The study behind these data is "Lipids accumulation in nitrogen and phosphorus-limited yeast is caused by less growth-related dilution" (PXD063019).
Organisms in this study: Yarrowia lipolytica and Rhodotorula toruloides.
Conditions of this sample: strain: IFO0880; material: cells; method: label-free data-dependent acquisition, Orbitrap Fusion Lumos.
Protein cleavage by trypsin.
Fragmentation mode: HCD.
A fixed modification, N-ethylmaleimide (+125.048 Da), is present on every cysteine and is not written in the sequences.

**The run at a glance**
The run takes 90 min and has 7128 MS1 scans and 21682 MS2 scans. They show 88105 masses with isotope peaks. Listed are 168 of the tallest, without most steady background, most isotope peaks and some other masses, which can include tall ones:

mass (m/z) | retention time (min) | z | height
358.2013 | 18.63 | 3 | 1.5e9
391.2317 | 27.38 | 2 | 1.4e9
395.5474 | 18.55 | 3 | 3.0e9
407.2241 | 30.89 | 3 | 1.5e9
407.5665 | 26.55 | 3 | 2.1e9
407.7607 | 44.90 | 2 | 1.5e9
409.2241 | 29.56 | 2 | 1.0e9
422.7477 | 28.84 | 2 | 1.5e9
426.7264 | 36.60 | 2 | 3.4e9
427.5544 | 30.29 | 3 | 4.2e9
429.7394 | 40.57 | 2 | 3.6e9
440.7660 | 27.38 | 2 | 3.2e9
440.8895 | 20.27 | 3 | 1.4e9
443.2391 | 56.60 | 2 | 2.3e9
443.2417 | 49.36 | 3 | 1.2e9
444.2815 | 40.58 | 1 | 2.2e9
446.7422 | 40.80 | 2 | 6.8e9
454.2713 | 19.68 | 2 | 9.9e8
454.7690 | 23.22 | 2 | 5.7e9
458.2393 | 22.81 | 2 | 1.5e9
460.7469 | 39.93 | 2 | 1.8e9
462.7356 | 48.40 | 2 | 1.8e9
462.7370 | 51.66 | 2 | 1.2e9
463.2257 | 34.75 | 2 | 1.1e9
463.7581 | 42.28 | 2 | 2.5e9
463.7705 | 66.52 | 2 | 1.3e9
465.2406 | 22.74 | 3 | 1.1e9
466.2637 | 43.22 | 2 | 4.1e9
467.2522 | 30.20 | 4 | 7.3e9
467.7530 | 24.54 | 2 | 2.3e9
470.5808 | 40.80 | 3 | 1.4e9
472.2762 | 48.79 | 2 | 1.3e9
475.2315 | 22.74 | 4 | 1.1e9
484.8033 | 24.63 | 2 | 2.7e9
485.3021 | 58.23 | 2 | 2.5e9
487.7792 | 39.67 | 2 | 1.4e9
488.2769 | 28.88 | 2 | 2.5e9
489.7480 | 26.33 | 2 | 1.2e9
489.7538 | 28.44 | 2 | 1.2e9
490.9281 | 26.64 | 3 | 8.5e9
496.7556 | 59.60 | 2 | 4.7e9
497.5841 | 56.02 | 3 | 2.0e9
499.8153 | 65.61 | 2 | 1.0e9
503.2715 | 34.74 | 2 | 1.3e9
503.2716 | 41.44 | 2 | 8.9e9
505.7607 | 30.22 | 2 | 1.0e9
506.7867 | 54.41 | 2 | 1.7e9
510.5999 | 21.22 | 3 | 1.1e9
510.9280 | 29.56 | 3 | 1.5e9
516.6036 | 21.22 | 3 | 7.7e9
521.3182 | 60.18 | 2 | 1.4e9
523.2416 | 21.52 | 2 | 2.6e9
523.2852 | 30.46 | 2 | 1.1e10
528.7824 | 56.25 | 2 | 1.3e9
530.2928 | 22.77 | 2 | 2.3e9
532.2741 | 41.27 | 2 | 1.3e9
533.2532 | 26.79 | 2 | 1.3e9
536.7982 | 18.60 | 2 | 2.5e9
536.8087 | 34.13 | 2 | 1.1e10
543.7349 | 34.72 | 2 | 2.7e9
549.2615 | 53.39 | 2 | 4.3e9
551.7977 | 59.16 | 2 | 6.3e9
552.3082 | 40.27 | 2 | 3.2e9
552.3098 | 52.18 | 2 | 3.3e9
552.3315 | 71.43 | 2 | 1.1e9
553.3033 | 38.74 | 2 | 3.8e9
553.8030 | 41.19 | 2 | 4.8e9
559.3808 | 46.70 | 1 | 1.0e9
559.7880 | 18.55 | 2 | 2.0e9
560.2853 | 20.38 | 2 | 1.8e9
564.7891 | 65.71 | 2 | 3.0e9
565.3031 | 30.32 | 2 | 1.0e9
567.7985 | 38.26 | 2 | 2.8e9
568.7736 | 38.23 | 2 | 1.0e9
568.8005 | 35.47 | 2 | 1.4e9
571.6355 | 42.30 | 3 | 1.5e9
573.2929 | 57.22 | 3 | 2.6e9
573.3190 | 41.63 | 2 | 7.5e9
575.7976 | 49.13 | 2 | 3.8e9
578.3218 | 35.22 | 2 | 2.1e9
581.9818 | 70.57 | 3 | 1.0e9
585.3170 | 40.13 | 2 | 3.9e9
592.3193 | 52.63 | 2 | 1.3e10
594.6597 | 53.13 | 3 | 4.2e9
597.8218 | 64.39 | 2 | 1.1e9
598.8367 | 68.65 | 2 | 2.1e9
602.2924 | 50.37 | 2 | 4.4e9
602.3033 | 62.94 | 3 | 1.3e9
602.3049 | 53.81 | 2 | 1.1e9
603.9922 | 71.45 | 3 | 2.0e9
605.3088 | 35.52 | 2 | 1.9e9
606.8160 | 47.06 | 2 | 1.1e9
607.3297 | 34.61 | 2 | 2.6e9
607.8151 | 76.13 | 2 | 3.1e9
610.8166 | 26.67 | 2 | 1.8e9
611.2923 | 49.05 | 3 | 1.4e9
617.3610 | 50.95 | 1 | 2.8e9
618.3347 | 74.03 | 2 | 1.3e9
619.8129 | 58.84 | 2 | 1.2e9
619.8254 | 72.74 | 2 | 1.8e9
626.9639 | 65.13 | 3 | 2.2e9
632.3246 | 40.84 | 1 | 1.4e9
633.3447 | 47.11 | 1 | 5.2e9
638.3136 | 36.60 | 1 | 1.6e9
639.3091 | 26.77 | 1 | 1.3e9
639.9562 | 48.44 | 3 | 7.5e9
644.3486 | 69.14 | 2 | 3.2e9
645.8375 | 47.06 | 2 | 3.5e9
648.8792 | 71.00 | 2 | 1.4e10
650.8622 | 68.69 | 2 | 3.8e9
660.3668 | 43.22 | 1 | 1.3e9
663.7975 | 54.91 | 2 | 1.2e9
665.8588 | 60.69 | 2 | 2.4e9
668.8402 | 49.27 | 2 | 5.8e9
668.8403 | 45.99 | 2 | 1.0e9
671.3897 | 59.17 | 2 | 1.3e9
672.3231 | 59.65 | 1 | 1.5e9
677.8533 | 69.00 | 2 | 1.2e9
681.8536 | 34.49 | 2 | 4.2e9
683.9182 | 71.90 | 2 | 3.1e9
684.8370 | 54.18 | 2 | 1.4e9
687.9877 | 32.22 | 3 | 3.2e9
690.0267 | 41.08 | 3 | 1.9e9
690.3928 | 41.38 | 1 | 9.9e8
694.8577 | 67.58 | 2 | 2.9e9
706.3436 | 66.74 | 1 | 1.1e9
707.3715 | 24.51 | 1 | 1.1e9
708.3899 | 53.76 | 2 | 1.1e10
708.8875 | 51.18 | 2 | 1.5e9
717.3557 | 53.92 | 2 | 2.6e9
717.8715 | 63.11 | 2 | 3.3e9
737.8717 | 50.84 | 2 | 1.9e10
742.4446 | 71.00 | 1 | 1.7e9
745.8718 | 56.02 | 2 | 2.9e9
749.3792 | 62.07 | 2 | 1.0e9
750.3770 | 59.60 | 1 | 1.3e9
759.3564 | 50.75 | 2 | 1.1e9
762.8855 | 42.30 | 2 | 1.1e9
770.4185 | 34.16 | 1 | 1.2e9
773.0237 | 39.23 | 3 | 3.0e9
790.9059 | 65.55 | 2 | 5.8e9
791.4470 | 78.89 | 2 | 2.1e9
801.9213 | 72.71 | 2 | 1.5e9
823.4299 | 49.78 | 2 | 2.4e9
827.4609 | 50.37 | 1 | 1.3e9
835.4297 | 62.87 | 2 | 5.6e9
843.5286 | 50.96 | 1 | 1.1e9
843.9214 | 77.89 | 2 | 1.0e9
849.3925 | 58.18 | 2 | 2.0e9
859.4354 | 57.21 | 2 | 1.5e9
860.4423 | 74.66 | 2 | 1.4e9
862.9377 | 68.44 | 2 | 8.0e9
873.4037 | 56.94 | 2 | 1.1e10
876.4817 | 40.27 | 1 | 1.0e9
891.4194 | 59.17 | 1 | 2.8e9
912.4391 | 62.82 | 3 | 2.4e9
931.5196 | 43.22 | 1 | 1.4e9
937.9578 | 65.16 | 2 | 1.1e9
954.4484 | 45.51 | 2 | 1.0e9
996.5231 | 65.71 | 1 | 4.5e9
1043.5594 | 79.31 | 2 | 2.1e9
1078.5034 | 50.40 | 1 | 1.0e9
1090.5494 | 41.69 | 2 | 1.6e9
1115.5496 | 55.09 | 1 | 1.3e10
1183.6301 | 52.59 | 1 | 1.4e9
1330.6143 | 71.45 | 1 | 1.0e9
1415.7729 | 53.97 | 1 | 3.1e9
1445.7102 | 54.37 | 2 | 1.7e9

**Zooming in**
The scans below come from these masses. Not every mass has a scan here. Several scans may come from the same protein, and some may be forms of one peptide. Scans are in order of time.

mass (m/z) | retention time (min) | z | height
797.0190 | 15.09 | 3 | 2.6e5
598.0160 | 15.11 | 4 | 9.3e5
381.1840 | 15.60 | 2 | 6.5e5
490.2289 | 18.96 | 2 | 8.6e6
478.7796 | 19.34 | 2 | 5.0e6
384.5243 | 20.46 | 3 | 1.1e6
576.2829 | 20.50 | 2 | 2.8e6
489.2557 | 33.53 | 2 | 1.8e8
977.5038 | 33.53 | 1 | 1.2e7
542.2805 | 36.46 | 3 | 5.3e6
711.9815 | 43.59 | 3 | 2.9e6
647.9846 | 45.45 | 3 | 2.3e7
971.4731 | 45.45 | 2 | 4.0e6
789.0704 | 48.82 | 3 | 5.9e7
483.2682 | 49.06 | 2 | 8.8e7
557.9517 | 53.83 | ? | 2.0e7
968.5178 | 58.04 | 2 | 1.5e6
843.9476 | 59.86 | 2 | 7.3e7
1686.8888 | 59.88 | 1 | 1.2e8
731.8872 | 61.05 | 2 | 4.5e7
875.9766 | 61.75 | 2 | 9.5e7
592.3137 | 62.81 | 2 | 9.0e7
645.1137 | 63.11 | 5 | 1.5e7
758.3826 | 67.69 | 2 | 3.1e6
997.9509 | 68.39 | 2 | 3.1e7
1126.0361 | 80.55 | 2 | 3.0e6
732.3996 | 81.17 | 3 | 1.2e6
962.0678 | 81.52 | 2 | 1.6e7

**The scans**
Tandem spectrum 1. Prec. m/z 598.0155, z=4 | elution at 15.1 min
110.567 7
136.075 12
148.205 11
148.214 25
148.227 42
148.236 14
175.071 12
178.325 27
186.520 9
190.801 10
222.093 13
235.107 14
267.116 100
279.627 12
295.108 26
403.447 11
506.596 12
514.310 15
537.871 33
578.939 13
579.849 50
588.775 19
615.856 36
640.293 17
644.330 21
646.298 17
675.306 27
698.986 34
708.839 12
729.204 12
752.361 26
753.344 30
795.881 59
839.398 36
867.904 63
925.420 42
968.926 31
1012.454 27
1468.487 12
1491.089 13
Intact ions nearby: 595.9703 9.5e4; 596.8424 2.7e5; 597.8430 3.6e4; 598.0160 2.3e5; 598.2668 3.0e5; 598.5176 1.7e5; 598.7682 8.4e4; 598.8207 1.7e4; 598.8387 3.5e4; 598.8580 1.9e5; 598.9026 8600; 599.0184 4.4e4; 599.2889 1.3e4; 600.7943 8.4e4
Possible peptides:
#1 MYASSDGSSSEGRPSSSSDNRPK: confident, 99%
Marked peaks: 136.075 [imm. Y]; 175.071 [internal SS]; 235.107 [internal YA]; 267.116 [a2]; 295.108 [b2]; 514.310 [y4]; 578.939 [y17^3]; 644.330 [y12^2]; 646.298 [y19^3]; 675.306 [y20^3]; 698.986 [y21^3]; 708.839 [y13^2]; 752.361 [y14^2]; 753.344 [y22^3]; 795.881 [y15^2]; 839.398 [y16^2]; 867.904 [y17^2]; 925.420 [y18^2]; 968.926 [y19^2]; 1012.454 [y20^2]

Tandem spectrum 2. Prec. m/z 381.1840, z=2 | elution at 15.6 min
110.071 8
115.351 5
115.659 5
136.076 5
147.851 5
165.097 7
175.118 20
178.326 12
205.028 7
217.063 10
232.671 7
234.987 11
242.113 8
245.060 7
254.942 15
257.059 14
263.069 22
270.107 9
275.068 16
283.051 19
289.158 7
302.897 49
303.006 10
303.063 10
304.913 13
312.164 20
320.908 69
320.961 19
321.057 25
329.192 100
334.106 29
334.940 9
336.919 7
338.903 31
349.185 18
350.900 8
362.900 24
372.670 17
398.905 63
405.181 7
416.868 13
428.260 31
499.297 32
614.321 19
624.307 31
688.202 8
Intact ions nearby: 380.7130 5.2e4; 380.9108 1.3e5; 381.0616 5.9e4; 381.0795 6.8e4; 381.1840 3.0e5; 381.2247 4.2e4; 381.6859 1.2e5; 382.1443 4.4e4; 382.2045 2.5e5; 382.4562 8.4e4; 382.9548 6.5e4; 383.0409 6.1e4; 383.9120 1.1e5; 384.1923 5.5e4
Possible peptides:
#1 M(ox)DAVPGR: confident, 99%
Marked peaks: 175.118 [y1]; 245.060 [b2-H2O]; 263.069 [b2]; 270.107 [b3-CH4SO]; 312.164 [y3-NH3]; 329.192 [y3]; 334.106 [b3]; 349.185 [precursor-CH4SO^2]; 372.670 [precursor-NH3^2]; 428.260 [y4]; 499.297 [y5]; 614.321 [y6]

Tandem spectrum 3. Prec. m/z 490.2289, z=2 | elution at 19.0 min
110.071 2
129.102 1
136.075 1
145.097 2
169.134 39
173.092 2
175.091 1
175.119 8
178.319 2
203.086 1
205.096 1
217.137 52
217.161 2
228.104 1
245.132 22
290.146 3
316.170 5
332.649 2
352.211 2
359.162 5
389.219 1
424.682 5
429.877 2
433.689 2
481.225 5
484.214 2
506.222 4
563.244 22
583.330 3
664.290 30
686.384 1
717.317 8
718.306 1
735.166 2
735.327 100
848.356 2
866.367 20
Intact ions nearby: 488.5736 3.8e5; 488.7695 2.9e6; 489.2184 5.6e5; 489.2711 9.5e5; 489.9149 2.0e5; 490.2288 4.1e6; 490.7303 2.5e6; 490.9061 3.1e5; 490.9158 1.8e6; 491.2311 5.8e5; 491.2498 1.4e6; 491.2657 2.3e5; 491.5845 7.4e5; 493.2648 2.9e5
Possible peptides:
#1 LMATGSEDR: confident, 99%
Marked peaks: 145.097 [internal AT-CO]; 173.092 [internal AT]; 175.091 [internal MA-CO]; 175.119 [y1]; 203.086 [internal MA]; 217.137 [a2]; 245.132 [b2]; 290.146 [y2]; 316.170 [b3]; 332.649 [y6^2]; 359.162 [y7-H2O^2]; 424.682 [y8-H2O^2]; 433.689 [y8^2]; 481.225 [precursor-H2O^2]; 506.222 [y4]; 563.244 [y5]; 664.290 [y6]; 717.317 [y7-H2O]; 718.306 [y7-NH3]; 735.327 [y7]; 848.356 [y8-H2O]; 866.367 [y8]

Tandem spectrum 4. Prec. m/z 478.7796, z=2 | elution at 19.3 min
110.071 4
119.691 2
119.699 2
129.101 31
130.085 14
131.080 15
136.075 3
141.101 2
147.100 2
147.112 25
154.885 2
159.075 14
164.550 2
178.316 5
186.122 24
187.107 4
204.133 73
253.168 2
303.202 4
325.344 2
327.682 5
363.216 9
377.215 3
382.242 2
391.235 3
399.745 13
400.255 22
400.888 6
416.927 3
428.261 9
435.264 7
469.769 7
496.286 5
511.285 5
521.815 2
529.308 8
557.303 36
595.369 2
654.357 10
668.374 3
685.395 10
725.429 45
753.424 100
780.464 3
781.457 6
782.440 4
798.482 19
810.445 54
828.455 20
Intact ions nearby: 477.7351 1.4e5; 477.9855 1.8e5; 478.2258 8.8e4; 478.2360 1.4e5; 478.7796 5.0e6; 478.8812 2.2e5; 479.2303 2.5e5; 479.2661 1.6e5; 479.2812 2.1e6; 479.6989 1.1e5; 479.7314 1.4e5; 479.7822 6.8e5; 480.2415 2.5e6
Possible peptides:
#1 SALREPVGK: confident, 99%
Marked peaks: 129.101 [y1-H2O]; 130.085 [y1-NH3]; 131.080 [a2]; 147.112 [y1]; 159.075 [b2]; 186.122 [y2-H2O]; 187.107 [y2-NH3]; 204.133 [y2]; 303.202 [y3]; 327.682 [b6^2]; 377.215 [b7^2]; 382.242 [y4-H2O]; 391.235 [y7-NH3^2]; 399.745 [y7^2]; 400.255 [y4]; 428.261 [b4]; 435.264 [y8^2]; 469.769 [precursor-H2O^2]; 496.286 [internal LREP]; 511.285 [y5-H2O]; 529.308 [a5]; 557.303 [b5]; 654.357 [b6]; 668.374 [y6-NH3]; 685.395 [y6]; 725.429 [a7]; 753.424 [b7]; 780.464 [y7-H2O]; 781.457 [y7-NH3]; 798.482 [y7]; 810.445 [b8]

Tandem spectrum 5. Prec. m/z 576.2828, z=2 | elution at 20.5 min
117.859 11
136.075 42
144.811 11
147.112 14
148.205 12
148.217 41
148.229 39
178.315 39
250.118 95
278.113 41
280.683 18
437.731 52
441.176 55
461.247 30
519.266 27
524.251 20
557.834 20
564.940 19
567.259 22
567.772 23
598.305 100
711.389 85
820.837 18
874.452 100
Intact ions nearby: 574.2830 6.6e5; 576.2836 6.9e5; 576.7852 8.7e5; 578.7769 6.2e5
Possible peptides:
#1 NYYLHQSAR: confident, 99%
Marked peaks: 136.075 [imm. Y]; 250.118 [a2]; 278.113 [b2]; 437.731 [y7^2]; 441.176 [b3]; 461.247 [y4]; 519.266 [y8^2]; 567.772 [precursor-NH3^2]; 598.305 [y5]; 711.389 [y6]; 874.452 [y7]

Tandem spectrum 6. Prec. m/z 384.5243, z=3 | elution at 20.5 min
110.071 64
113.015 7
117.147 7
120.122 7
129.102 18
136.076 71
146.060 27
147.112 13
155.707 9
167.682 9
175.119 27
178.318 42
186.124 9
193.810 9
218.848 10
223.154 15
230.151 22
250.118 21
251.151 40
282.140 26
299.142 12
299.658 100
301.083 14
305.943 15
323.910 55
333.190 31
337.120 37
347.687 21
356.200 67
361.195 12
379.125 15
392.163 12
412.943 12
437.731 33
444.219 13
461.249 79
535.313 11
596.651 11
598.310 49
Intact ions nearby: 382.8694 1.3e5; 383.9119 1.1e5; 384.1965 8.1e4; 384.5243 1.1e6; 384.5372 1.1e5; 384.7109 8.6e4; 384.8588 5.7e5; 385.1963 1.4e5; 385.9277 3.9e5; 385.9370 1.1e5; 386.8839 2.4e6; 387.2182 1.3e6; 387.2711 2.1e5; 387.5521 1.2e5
The same neutral mass as scan 5, at another charge and at about the same time. Shared peaks include that scan's y4, y5 and y7^2.
Possible peptides:
#1 NYYLHQSAR: confident, 99%
Marked peaks: 110.071 [imm. H]; 136.076 [imm. Y]; 175.119 [y1]; 223.154 [internal LH-CO]; 250.118 [a2]; 251.151 [internal LH]; 299.658 [y5^2]; 333.190 [y3]; 347.687 [y6-NH3^2]; 356.200 [y6^2]; 437.731 [y7^2]; 444.219 [y4-NH3]; 461.249 [y4]; 598.310 [y5]

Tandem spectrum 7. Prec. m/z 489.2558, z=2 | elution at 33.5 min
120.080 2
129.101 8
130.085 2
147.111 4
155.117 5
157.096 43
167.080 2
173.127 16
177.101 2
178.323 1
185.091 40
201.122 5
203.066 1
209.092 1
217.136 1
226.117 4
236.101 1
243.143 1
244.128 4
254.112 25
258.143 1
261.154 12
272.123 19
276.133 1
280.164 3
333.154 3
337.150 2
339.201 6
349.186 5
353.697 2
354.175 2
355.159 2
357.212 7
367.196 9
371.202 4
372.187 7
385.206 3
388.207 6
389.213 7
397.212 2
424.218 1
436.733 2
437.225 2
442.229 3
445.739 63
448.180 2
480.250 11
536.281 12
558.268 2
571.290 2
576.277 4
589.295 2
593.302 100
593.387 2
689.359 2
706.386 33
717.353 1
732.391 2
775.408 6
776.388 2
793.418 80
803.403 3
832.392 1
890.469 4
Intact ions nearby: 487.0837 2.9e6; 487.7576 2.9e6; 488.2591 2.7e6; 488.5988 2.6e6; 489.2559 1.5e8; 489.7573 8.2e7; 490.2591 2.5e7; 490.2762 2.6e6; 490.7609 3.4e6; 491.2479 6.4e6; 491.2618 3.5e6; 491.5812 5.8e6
Possible peptides:
#1 SPSIGFQNK: confident, 99%
Marked peaks: 120.080 [imm. F]; 129.101 [y1-H2O]; 130.085 [y1-NH3]; 147.111 [y1]; 157.096 [a2]; 167.080 [b2-H2O]; 173.127 [internal SI-CO]; 185.091 [b2]; 201.122 [internal SI]; 243.143 [y2-H2O]; 244.128 [a3]; 254.112 [b3-H2O]; 258.143 [internal SIG]; 261.154 [y2]; 272.123 [b3]; 276.133 [internal FQ]; 333.154 [internal GFQ]; 353.697 [y6^2]; 357.212 [a4]; 367.196 [b4-H2O]; 371.202 [y3-H2O]; 372.187 [y3-NH3]; 385.206 [b4]; 388.207 [y7-H2O^2]; 389.213 [y3]; 397.212 [y7^2]; 424.218 [b5-H2O]; 436.733 [y8-H2O^2]; 437.225 [y8-NH3^2]; 442.229 [b5]; 445.739 [y8^2]; 480.250 [precursor-H2O^2]; 536.281 [y4]; 571.290 [b6-H2O]; 576.277 [y5-NH3]; 589.295 [b6]; 593.302 [y5]; 689.359 [y6-NH3]; 706.386 [y6]; 717.353 [b7]; 775.408 [y7-H2O]; 776.388 [y7-NH3]; 793.418 [y7]; 890.469 [y8]

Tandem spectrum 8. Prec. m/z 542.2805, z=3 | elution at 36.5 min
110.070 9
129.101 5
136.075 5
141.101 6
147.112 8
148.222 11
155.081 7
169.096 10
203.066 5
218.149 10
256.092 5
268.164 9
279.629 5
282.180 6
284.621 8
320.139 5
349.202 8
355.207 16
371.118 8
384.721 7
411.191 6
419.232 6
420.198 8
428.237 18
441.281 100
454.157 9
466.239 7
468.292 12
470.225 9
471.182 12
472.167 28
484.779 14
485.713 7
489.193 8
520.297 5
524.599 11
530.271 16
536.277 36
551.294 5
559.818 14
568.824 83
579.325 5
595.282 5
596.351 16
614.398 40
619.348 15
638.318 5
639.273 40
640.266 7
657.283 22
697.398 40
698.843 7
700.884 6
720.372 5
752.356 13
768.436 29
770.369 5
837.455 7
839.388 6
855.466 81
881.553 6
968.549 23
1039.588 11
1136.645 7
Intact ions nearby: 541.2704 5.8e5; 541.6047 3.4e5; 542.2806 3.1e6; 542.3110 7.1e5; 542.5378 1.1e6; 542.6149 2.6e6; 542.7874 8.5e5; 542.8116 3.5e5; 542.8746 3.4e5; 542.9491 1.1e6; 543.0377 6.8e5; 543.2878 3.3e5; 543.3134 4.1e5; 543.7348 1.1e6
Possible peptides:
#1 QGSDTPALSATQLHAK: confident, 99%
Marked peaks: 110.070 [imm. H]; 129.101 [y1-H2O]; 141.101 [internal PA-CO]; 147.112 [y1]; 169.096 [internal PA]; 203.066 [internal SD]; 218.149 [y2]; 256.092 [b3-NH3]; 282.180 [internal PAL]; 349.202 [y6^2]; 355.207 [y3]; 371.118 [b4-NH3]; 384.721 [y7^2]; 419.232 [y8-H2O^2]; 428.237 [y8^2]; 468.292 [y4]; 471.182 [b5-H2O]; 472.167 [b5-NH3]; 484.779 [y9^2]; 489.193 [b5]; 520.297 [y10^2]; 536.277 [precursor-H2O^3]; 559.818 [y11-H2O^2]; 568.824 [y11^2]; 579.325 [y5-NH3]; 596.351 [y5]; 619.348 [y12^2]; 639.273 [b7-H2O]; 657.283 [b7]; 697.398 [y6]; 720.372 [y14^2]; 752.356 [b8-H2O]; 768.436 [y7]; 770.369 [b8]; 837.455 [y8-H2O]; 839.388 [b9-H2O]; 855.466 [y8]; 968.549 [y9]; 1039.588 [y10]; 1136.645 [y11]

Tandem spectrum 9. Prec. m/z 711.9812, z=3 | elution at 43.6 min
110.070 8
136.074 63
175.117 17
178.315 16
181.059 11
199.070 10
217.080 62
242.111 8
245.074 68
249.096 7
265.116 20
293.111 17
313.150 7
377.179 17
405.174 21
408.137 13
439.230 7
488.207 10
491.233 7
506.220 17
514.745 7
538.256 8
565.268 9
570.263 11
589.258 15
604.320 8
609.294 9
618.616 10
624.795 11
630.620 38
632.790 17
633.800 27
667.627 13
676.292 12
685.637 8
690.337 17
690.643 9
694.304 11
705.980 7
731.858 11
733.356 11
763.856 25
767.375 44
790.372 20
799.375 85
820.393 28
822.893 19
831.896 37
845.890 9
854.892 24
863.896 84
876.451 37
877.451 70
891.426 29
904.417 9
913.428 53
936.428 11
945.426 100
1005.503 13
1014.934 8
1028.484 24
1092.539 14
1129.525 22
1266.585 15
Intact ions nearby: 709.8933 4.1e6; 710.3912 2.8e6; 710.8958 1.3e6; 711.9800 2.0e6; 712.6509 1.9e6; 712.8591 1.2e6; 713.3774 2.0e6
Possible peptides:
#1 DEYEAM(ox)IHTHASELNAMR: confident, 99%
Marked peaks: 110.070 [imm. H]; 136.074 [imm. Y]; 175.117 [y1]; 217.080 [a2]; 245.074 [b2]; 265.116 [internal EY-CO]; 293.111 [internal EY]; 408.137 [b3]; 491.233 [y4]; 514.745 [y9^2]; 565.268 [y10^2]; 604.320 [y5]; 624.795 [y11-H2O^2]; 630.620 [y16^3]; 633.800 [y11^2]; 690.337 [y12^2]; 690.643 [precursor-CH4SO^3]; 731.858 [y13-CH4SO^2]; 733.356 [y6]; 763.856 [y13^2]; 767.375 [y14-CH4SO^2]; 790.372 [y14-H2O^2]; 799.375 [y14^2]; 820.393 [y7]; 831.896 [y15-CH4SO^2]; 854.892 [y15-H2O^2]; 863.896 [y15^2]; 891.426 [y8]; 913.428 [y16-CH4SO^2]; 936.428 [y16-H2O^2]; 945.426 [y16^2]; 1028.484 [y9]; 1129.525 [y10]; 1266.585 [y11]

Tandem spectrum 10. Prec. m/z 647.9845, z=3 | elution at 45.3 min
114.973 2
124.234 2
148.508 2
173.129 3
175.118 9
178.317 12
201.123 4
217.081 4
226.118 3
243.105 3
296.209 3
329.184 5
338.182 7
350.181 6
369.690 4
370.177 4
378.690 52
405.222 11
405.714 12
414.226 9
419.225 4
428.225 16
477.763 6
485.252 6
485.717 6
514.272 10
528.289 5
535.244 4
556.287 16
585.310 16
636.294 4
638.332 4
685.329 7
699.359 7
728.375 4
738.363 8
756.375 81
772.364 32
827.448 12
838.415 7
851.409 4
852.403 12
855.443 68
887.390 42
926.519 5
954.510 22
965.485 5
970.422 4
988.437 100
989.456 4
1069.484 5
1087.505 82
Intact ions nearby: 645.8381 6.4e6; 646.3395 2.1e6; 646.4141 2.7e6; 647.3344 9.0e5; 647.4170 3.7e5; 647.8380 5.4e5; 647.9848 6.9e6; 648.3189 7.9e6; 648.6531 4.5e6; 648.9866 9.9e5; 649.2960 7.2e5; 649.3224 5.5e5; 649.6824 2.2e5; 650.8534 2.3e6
Possible peptides:
#1 RGATGAANGVVTDSEAFYR: confident, 99%
Marked peaks: 173.129 [internal VT-CO]; 175.118 [y1]; 201.123 [internal VT]; 217.081 [internal TD]; 338.182 [y2]; 350.181 [b8^2]; 369.690 [b9-H2O^2]; 370.177 [b9-NH3^2]; 378.690 [b9^2]; 428.225 [b10^2]; 477.763 [b11^2]; 485.252 [y3]; 485.717 [y8-H2O^2]; 514.272 [b6]; 556.287 [y4]; 585.310 [b7]; 685.329 [y5]; 699.359 [b8]; 728.375 [a9]; 738.363 [b9-H2O]; 756.375 [b9]; 772.364 [y6]; 827.448 [a10]; 838.415 [b10-NH3]; 855.443 [b10]; 887.390 [y7]; 926.519 [a11]; 954.510 [b11]; 970.422 [y8-H2O]; 988.437 [y8]; 1087.505 [y9]

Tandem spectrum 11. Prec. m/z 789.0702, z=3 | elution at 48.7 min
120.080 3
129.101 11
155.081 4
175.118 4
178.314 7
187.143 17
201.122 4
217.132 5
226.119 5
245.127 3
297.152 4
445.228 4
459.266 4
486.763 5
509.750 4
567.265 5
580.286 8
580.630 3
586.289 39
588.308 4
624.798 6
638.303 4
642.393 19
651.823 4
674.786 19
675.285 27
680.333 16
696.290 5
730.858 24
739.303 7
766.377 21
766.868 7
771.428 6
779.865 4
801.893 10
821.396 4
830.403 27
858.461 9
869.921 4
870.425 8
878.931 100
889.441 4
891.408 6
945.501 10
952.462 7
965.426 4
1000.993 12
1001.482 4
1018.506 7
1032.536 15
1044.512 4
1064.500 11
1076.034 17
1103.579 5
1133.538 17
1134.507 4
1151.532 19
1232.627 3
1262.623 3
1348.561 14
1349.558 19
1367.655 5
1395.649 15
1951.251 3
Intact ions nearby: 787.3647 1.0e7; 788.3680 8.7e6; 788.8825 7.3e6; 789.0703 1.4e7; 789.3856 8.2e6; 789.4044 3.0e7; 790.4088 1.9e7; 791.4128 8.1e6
Possible peptides:
#1 TIPRPPDSPAAETSSSEPAVLSR: fairly confident, 90%
Marked peaks: 175.118 [y1]; 187.143 [a2]; 245.127 [y2-NH3]; 642.393 [y6]; 771.428 [y7]; 858.461 [y8]; 945.501 [y9]; 1018.506 [y20-H2O^2]; 1032.536 [b10]; 1076.034 [y21^2]; 1103.579 [b11]; 1232.627 [b12]; 1262.623 [y12]

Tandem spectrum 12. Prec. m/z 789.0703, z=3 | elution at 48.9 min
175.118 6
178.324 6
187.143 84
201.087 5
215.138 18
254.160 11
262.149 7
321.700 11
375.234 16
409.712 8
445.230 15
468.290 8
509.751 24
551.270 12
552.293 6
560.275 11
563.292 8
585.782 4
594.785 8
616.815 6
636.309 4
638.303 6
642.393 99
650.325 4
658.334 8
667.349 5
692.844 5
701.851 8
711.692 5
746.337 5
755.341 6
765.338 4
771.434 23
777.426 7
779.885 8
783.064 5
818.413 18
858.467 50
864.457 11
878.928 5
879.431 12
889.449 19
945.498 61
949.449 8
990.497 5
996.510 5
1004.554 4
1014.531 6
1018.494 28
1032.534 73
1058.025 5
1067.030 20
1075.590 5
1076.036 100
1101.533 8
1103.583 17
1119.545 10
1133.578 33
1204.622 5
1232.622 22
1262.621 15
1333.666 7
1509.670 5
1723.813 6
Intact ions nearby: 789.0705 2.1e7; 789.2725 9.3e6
Same precursor as scan 11 and at about the same time. Shared peaks include scan 11's b12, y1, y6, y7, y8, y9, y12 and y21^2.
Possible peptides:
#1 TIPRPPDSPAAETSSSEPAVLSR: confident, 99%
Marked peaks: 175.118 [y1]; 187.143 [a2]; 201.087 [internal AE]; 215.138 [b2]; 254.160 [internal PR]; 262.149 [y2]; 321.700 [y6^2]; 375.234 [y3]; 468.290 [b4]; 552.293 [b11^2]; 563.292 [internal PRPPD]; 616.815 [b12^2]; 642.393 [y6]; 650.325 [internal PRPPDS]; 658.334 [b13-H2O^2]; 701.851 [b14-H2O^2]; 771.434 [y7]; 777.426 [b7]; 783.064 [precursor-H2O^3]; 858.467 [y8]; 864.457 [b8]; 945.498 [y9]; 949.449 [y19^2]; 1004.554 [a10]; 1014.531 [b10-H2O]; 1018.494 [y20-H2O^2]; 1032.534 [b10]; 1067.030 [y21-H2O^2]; 1075.590 [a11]; 1076.036 [y21^2]; 1103.583 [b11]; 1133.578 [y11]; 1204.622 [a12]; 1232.622 [b12]; 1262.621 [y12]; 1333.666 [b13]; 1723.813 [b17]

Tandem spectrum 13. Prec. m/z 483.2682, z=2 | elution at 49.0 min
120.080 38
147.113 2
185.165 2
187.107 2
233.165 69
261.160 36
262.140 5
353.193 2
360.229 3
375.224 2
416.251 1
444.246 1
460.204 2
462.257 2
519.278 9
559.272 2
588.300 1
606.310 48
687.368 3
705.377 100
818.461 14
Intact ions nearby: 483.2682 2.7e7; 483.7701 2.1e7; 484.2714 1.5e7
Possible peptides:
#1 FLVSGSLDK: confident, 99%
Marked peaks: 120.080 [imm. F]; 147.113 [y1]; 187.107 [internal VS]; 233.165 [a2]; 261.160 [b2]; 262.140 [y2]; 353.193 [y7^2]; 360.229 [b3]; 375.224 [y3]; 444.246 [y4-H2O]; 462.257 [y4]; 519.278 [y5]; 588.300 [y6-H2O]; 606.310 [y6]; 687.368 [y7-H2O]; 705.377 [y7]; 818.461 [y8]

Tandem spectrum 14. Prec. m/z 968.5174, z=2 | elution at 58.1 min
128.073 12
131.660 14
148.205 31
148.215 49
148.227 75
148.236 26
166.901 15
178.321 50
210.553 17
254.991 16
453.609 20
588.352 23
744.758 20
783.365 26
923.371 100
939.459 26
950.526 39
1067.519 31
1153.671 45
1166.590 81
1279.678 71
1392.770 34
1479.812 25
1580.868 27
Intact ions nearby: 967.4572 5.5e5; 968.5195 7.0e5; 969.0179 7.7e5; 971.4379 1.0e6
Possible peptides:
#1 LNQTSIIVQRPGVYYGQ: confident, 99%
Marked peaks: 783.365 [y7]; 939.459 [y8]; 1067.519 [y9]; 1153.671 [b10]; 1166.590 [y10]; 1279.678 [y11]; 1392.770 [y12]; 1479.812 [y13]; 1580.868 [y14]

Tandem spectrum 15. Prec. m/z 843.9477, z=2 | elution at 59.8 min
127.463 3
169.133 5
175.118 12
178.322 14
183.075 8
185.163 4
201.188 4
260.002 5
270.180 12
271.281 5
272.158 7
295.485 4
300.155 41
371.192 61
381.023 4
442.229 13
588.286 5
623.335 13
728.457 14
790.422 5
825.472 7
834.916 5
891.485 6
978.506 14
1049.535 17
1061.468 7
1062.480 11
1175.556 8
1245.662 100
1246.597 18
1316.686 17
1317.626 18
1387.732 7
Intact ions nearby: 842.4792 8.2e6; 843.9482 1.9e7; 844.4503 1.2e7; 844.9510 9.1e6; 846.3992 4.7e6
Possible peptides:
#1 (ac)-SAVAAPVASTSAATIEAK: fairly confident, 90%
Marked peaks: 183.075 [b2-H2O]; 272.158 [a3]; 300.155 [b3]; 371.192 [b4]; 442.229 [b5]; 623.335 [y13^2]; 790.422 [y8]; 891.485 [y9]; 978.506 [y10]; 1049.535 [y11]; 1245.662 [y13]; 1316.686 [y14]; 1387.732 [y15]

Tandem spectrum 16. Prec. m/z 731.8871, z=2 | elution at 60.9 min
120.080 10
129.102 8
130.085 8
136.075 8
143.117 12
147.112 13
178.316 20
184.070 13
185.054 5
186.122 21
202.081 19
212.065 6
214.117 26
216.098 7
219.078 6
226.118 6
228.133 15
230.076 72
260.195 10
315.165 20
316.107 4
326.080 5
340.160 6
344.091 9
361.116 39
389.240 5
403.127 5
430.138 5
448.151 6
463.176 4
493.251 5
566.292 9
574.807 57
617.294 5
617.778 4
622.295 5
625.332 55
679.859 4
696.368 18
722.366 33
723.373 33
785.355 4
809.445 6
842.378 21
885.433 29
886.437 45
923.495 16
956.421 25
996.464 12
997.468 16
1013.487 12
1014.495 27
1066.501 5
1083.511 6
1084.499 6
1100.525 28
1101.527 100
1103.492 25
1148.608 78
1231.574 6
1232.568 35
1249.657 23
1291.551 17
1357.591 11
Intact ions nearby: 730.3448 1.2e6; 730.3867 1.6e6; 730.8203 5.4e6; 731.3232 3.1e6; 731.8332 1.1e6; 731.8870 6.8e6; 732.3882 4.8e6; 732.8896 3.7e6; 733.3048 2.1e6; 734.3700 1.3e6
Possible peptides:
#1 NVTPQNIAPYFAK: confident, 99%
Marked peaks: 120.080 [imm. F]; 129.102 [y1-H2O]; 130.085 [y1-NH3]; 136.075 [imm. Y]; 147.112 [y1]; 186.122 [a2]; 214.117 [b2]; 315.165 [b3]; 340.160 [internal PQN]; 566.292 [y10-NH3^2]; 574.807 [y10^2]; 625.332 [y5]; 696.368 [y6]; 723.373 [precursor-NH3^2]; 809.445 [y7]; 923.495 [y8]; 1148.608 [y10]; 1249.657 [y11]

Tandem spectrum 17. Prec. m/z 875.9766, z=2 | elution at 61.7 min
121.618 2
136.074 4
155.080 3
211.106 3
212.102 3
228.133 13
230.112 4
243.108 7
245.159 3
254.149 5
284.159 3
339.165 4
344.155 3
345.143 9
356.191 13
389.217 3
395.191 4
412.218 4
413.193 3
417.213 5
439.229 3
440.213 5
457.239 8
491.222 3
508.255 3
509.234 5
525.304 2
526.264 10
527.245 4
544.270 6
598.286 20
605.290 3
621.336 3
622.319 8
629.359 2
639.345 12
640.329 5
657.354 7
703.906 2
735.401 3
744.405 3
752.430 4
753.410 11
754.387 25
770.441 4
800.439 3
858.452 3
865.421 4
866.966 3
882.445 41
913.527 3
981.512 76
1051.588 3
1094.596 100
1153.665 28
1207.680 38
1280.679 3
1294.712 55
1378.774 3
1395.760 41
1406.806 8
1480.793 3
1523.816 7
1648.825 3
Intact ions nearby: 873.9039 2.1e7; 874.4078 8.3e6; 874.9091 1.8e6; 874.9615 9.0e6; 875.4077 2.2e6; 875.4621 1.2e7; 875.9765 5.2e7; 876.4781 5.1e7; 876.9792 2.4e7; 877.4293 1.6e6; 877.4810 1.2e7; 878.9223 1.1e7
Relative to scan 14, the neutral mass is about 185.08 Da lighter. Shared peaks include that scan's b10. Moved by the same mass: scan 14's y7 to 598.286 (y5 here), y8 to 754.387 (y6 here), y9 to 882.445 (y7 here), y10 to 981.512 (y8 here), y11 to 1094.596 (y9 here).
Possible peptides:
#1 LNQTSIIVQRPGVYY: confident, 99%
Marked peaks: 136.074 [imm. Y]; 155.080 [internal PG]; 211.106 [b2-NH3]; 212.102 [internal QT-H2O]; 228.133 [b2]; 230.112 [internal QT]; 243.108 [internal NQ]; 254.149 [internal PGV]; 339.165 [b3-NH3]; 344.155 [internal NQT]; 345.143 [y2]; 356.191 [b3]; 417.213 [internal PGVY]; 439.229 [b4-H2O]; 440.213 [b4-NH3]; 457.239 [b4]; 526.264 [b5-H2O]; 527.245 [b5-NH3]; 544.270 [b5]; 598.286 [y5]; 629.359 [a6]; 639.345 [b6-H2O]; 640.329 [b6-NH3]; 657.354 [b6]; 703.906 [b13^2]; 752.430 [b7-H2O]; 753.410 [b7-NH3]; 754.387 [y6]; 770.441 [b7]; 865.421 [y7-NH3]; 866.966 [precursor-H2O^2]; 882.445 [y7]; 981.512 [y8]; 1094.596 [y9]; 1153.665 [b10]; 1207.680 [y10]; 1294.712 [y11]; 1395.760 [y12]; 1406.806 [b13]; 1523.816 [y13]

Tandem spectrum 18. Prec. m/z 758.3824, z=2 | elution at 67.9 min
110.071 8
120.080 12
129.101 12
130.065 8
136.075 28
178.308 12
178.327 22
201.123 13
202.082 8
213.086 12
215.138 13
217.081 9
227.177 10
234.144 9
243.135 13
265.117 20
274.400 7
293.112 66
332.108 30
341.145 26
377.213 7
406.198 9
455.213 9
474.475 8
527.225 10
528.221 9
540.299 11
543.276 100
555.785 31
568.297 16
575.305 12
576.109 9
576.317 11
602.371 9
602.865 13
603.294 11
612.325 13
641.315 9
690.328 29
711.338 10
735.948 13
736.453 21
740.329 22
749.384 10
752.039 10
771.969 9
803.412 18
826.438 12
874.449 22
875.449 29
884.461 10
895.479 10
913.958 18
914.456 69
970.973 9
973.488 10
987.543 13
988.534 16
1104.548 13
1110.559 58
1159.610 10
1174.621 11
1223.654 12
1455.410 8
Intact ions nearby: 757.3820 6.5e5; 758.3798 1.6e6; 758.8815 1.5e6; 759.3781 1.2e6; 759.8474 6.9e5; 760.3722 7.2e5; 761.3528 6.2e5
Possible peptides:
#1 YEIPEDLIPPDSK: fairly confident, 90%
Marked peaks: 129.101 [y1-H2O]; 136.075 [imm. Y]; 234.144 [y2]; 265.117 [a2]; 293.112 [b2]; 406.198 [b3]; 455.213 [internal IPED]; 543.276 [y5]; 555.785 [y10^2]; 568.297 [internal PEDLI]; 612.325 [y11^2]; 749.384 [precursor-H2O^2]; 884.461 [y8]; 973.488 [b8]; 1110.559 [y10]; 1223.654 [y11]

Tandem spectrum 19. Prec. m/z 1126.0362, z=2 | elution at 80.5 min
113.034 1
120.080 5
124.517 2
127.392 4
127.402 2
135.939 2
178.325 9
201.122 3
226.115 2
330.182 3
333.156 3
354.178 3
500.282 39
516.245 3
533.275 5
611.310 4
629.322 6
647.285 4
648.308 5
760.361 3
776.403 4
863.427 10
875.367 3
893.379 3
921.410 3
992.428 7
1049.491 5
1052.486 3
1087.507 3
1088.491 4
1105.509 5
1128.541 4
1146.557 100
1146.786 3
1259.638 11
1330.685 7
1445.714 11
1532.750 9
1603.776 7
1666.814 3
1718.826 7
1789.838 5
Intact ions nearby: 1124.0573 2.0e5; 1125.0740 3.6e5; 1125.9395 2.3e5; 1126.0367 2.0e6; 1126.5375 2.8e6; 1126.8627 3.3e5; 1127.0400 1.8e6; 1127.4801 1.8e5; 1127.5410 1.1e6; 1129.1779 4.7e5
Possible peptides:
#1 VTFNADASDALPWSFEPQQK: confident, 99%
Marked peaks: 120.080 [imm. F]; 201.122 [b2]; 330.182 [b3-H2O]; 333.156 [internal FNA]; 354.178 [internal PQQ]; 500.282 [y4]; 516.245 [b5-NH3]; 533.275 [b5]; 611.310 [y5-H2O]; 629.322 [y5]; 647.285 [internal PWSFE]; 648.308 [b6]; 776.403 [y6]; 863.427 [y7]; 921.410 [b9]; 992.428 [b10]; 1049.491 [y8]; 1087.507 [b11-H2O]; 1088.491 [b11-NH3]; 1105.509 [b11]; 1128.541 [y9-H2O]; 1146.557 [y9]; 1259.638 [y10]; 1330.685 [y11]; 1445.714 [y12]; 1532.750 [y13]; 1603.776 [y14]; 1718.826 [y15]; 1789.838 [y16]

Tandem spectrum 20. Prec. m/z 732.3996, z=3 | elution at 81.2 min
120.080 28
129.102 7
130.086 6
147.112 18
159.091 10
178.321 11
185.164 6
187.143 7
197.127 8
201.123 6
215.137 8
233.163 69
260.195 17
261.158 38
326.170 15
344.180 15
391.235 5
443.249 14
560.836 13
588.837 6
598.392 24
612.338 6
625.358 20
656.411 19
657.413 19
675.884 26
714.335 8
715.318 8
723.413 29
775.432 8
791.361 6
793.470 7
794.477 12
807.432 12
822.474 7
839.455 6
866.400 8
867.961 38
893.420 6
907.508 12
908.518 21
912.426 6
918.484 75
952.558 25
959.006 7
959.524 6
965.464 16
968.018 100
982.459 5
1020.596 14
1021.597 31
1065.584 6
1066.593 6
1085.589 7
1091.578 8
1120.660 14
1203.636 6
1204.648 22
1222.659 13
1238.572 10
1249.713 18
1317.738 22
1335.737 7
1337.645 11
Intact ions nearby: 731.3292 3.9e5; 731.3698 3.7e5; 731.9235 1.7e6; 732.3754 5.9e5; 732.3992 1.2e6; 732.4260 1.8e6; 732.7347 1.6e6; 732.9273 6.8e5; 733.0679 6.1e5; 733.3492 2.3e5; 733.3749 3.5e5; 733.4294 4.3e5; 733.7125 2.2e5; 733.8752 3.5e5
Possible peptides:
#1 FIVTGQDVIHDW(ox)AVPALGLK: leaning, 65%
#2 something else: doubtful, 35%
Marked peaks: 120.080 [imm. F]; 129.102 [y1-H2O]; 130.086 [y1-NH3]; 147.112 [y1]; 159.091 [imm. W]; 197.127 [internal VP]; 201.123 [internal VT]; 233.163 [a2]; 260.195 [y2]; 261.158 [b2]; 598.392 [y6]; 775.432 [y14^2]; 839.455 [y15^2]; 867.961 [y16^2]; 918.484 [y17^2]; 959.006 [y18-H2O^2]; 968.018 [y18^2]; 1085.589 [y10]; 1204.648 [y11-H2O]; 1222.659 [y11]; 1317.738 [y12-H2O]; 1335.737 [y12]

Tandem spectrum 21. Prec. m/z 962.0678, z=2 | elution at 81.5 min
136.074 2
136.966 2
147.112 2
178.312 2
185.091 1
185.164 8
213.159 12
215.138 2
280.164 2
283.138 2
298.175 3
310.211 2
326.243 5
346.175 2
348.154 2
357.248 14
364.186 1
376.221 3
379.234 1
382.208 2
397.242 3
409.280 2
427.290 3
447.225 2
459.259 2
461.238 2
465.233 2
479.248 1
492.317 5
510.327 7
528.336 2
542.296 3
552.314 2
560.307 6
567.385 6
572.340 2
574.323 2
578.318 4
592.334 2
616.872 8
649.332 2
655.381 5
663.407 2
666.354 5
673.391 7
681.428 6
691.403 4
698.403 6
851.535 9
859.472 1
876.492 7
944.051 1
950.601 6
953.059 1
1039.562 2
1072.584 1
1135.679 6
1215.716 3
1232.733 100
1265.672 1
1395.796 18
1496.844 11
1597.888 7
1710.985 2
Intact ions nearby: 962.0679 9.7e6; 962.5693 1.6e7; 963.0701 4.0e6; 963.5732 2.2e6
Possible peptides:
#1 VILTTYPGQVGINPIPLK: confident, 99%
Marked peaks: 136.074 [imm. Y]; 147.112 [y1]; 185.164 [a2]; 213.159 [b2]; 215.138 [internal LT]; 283.138 [internal PGQ]; 326.243 [b3]; 357.248 [y3]; 382.208 [internal PGQV]; 409.280 [b4-H2O]; 427.290 [b4]; 479.248 [internal LTTY]; 510.327 [b5-H2O]; 528.336 [b5]; 552.314 [internal PGQVGI]; 567.385 [y5]; 616.872 [y12^2]; 663.407 [a6]; 673.391 [b6-H2O]; 681.428 [y6]; 691.403 [b6]; 698.403 [y13^2]; 851.535 [y8]; 950.601 [y9]; 953.059 [precursor-H2O^2]; 1135.679 [y11]; 1215.716 [y12-NH3]; 1232.733 [y12]; 1395.796 [y13]; 1496.844 [y14]; 1597.888 [y15]; 1710.985 [y16]

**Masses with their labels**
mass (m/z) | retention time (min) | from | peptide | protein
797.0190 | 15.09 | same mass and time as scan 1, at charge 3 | MYASSDGSSSEGRPSSSSDNRPK | Zn(2)-C6 fungal-type domain-containing protein (A0A2T0A354)
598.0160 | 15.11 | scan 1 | MYASSDGSSSEGRPSSSSDNRPK | Zn(2)-C6 fungal-type domain-containing protein (A0A2T0A354)
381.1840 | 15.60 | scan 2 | M(ox)DAVPGR | Cytochrome c oxidase subunit 2 (A0A0K3CCV0)
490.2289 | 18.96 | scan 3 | LMATGSEDR | WD40-repeat-containing domain protein (A0A2S9ZVW7)
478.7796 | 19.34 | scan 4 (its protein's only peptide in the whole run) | SALREPVGK | BOD1/SHG1 domain-containing protein (A0A2T0ADF3) (rests on one peptide)
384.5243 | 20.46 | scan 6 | NYYLHQSAR | ATP-dependent RNA helicase (A0A061AME2)
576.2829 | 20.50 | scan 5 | NYYLHQSAR | ATP-dependent RNA helicase (A0A061AME2)
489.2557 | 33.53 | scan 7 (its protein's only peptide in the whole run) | SPSIGFQNK | Ubiquitin-conjugating enzyme/RWD-like protein (A0A2T0ACH0) (rests on one peptide)
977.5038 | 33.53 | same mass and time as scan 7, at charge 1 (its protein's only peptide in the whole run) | SPSIGFQNK | Ubiquitin-conjugating enzyme/RWD-like protein (A0A2T0ACH0) (rests on one peptide)
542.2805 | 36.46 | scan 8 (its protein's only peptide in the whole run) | QGSDTPALSATQLHAK | Proteophosphoglycan ppg4 (A0A0K3CHZ7) (rests on one peptide)
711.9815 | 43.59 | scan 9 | DEYEAM(ox)IHTHASELNAMR | WD40-repeat-containing domain protein (A0A2S9ZVW7)
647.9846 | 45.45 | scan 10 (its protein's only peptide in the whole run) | RGATGAANGVVTDSEAFYR | RHTO0S06e07822g1_1 (A0A061B4H1) (rests on one peptide)
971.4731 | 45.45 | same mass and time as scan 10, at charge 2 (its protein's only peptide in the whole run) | RGATGAANGVVTDSEAFYR | RHTO0S06e07822g1_1 (A0A061B4H1) (rests on one peptide)
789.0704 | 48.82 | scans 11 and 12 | TIPRPPDSPAAETSSSEPAVLSR | Zn(2)-C6 fungal-type domain-containing protein (A0A2T0A354)
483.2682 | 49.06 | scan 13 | FLVSGSLDK | WD40-repeat-containing domain protein (A0A2S9ZVW7)
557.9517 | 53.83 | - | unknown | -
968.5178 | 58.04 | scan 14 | LNQTSIIVQRPGVYYGQ | Cytochrome c oxidase subunit 2 (A0A0K3CCV0)
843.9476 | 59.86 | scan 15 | (ac)-SAVAAPVASTSAATIEAK | ATP-dependent RNA helicase (A0A061AME2)
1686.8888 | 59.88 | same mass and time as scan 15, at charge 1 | (ac)-SAVAAPVASTSAATIEAK | ATP-dependent RNA helicase (A0A061AME2)
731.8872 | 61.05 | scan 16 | NVTPQNIAPYFAK | RHTO0S04e07778g1_1 (A0A061AWA5)
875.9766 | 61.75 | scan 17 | LNQTSIIVQRPGVYY | Cytochrome c oxidase subunit 2 (A0A0K3CCV0)
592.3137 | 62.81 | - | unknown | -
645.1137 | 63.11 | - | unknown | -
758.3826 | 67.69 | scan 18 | YEIPEDLIPPDSK | BY PROTMAP: gi|472585556|gb|EMS23107.1| GTP cyclohydrolase II [Rhodosporidium toruloides NP11] (A0A0K3CPL1)
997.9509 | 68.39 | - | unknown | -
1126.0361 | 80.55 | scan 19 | VTFNADASDALPWSFEPQQK | RHTO0S04e07778g1_1 (A0A061AWA5)
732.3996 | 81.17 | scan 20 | FIVTGQDVIHDW(ox)AVPALGLK (uncertain) | Cytochrome c oxidase subunit 2 (A0A0K3CCV0), if the peptide is right
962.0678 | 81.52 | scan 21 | VILTTYPGQVGINPIPLK | BY PROTMAP: gi|472585556|gb|EMS23107.1| GTP cyclohydrolase II [Rhodosporidium toruloides NP11] (A0A0K3CPL1)

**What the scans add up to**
- Scans 1, 11 and 12: 2 peptides of Zn(2)-C6 fungal-type domain-containing protein (AAT19DRAFT_16354, A0A2T0A354). These scans cover residues 177-199 and 611-633 of its 945 residues.
- Scans 2, 14 and 17: 3 peptides of Cytochrome c oxidase subunit 2 (FGENESH: predicted gene_4.2, A0A0K3CCV0). These scans cover residues 161-184 of its 188 residues. Scan 20 may belong here too.
- Scans 3, 9 and 13: 3 peptides of WD40-repeat-containing domain protein (AAT19DRAFT_11894, A0A2S9ZVW7). These scans cover residues 134-151, 409-417 and 545-553 of its 669 residues.
- Scans 5, 6 and 15: 2 peptides of ATP-dependent RNA helicase (RHTO0S_02e02652g, A0A061AME2). These scans cover residues 2-19 and 522-530 of its 656 residues.
- Scans 16 and 19: 2 peptides of RHTO0S04e07778g1_1 (RHTO0S_04e07778g, A0A061AWA5). These scans cover residues 141-160 and 191-203 of its 277 residues.
- Scans 18 and 21: 2 peptides of BY PROTMAP: gi|472585556|gb|EMS23107.1| GTP cyclohydrolase II [Rhodosporidium toruloides NP11] (FGENESH: predicted gene_14.48, A0A0K3CPL1). These scans cover residues 109-126 and 509-521 of its 554 residues.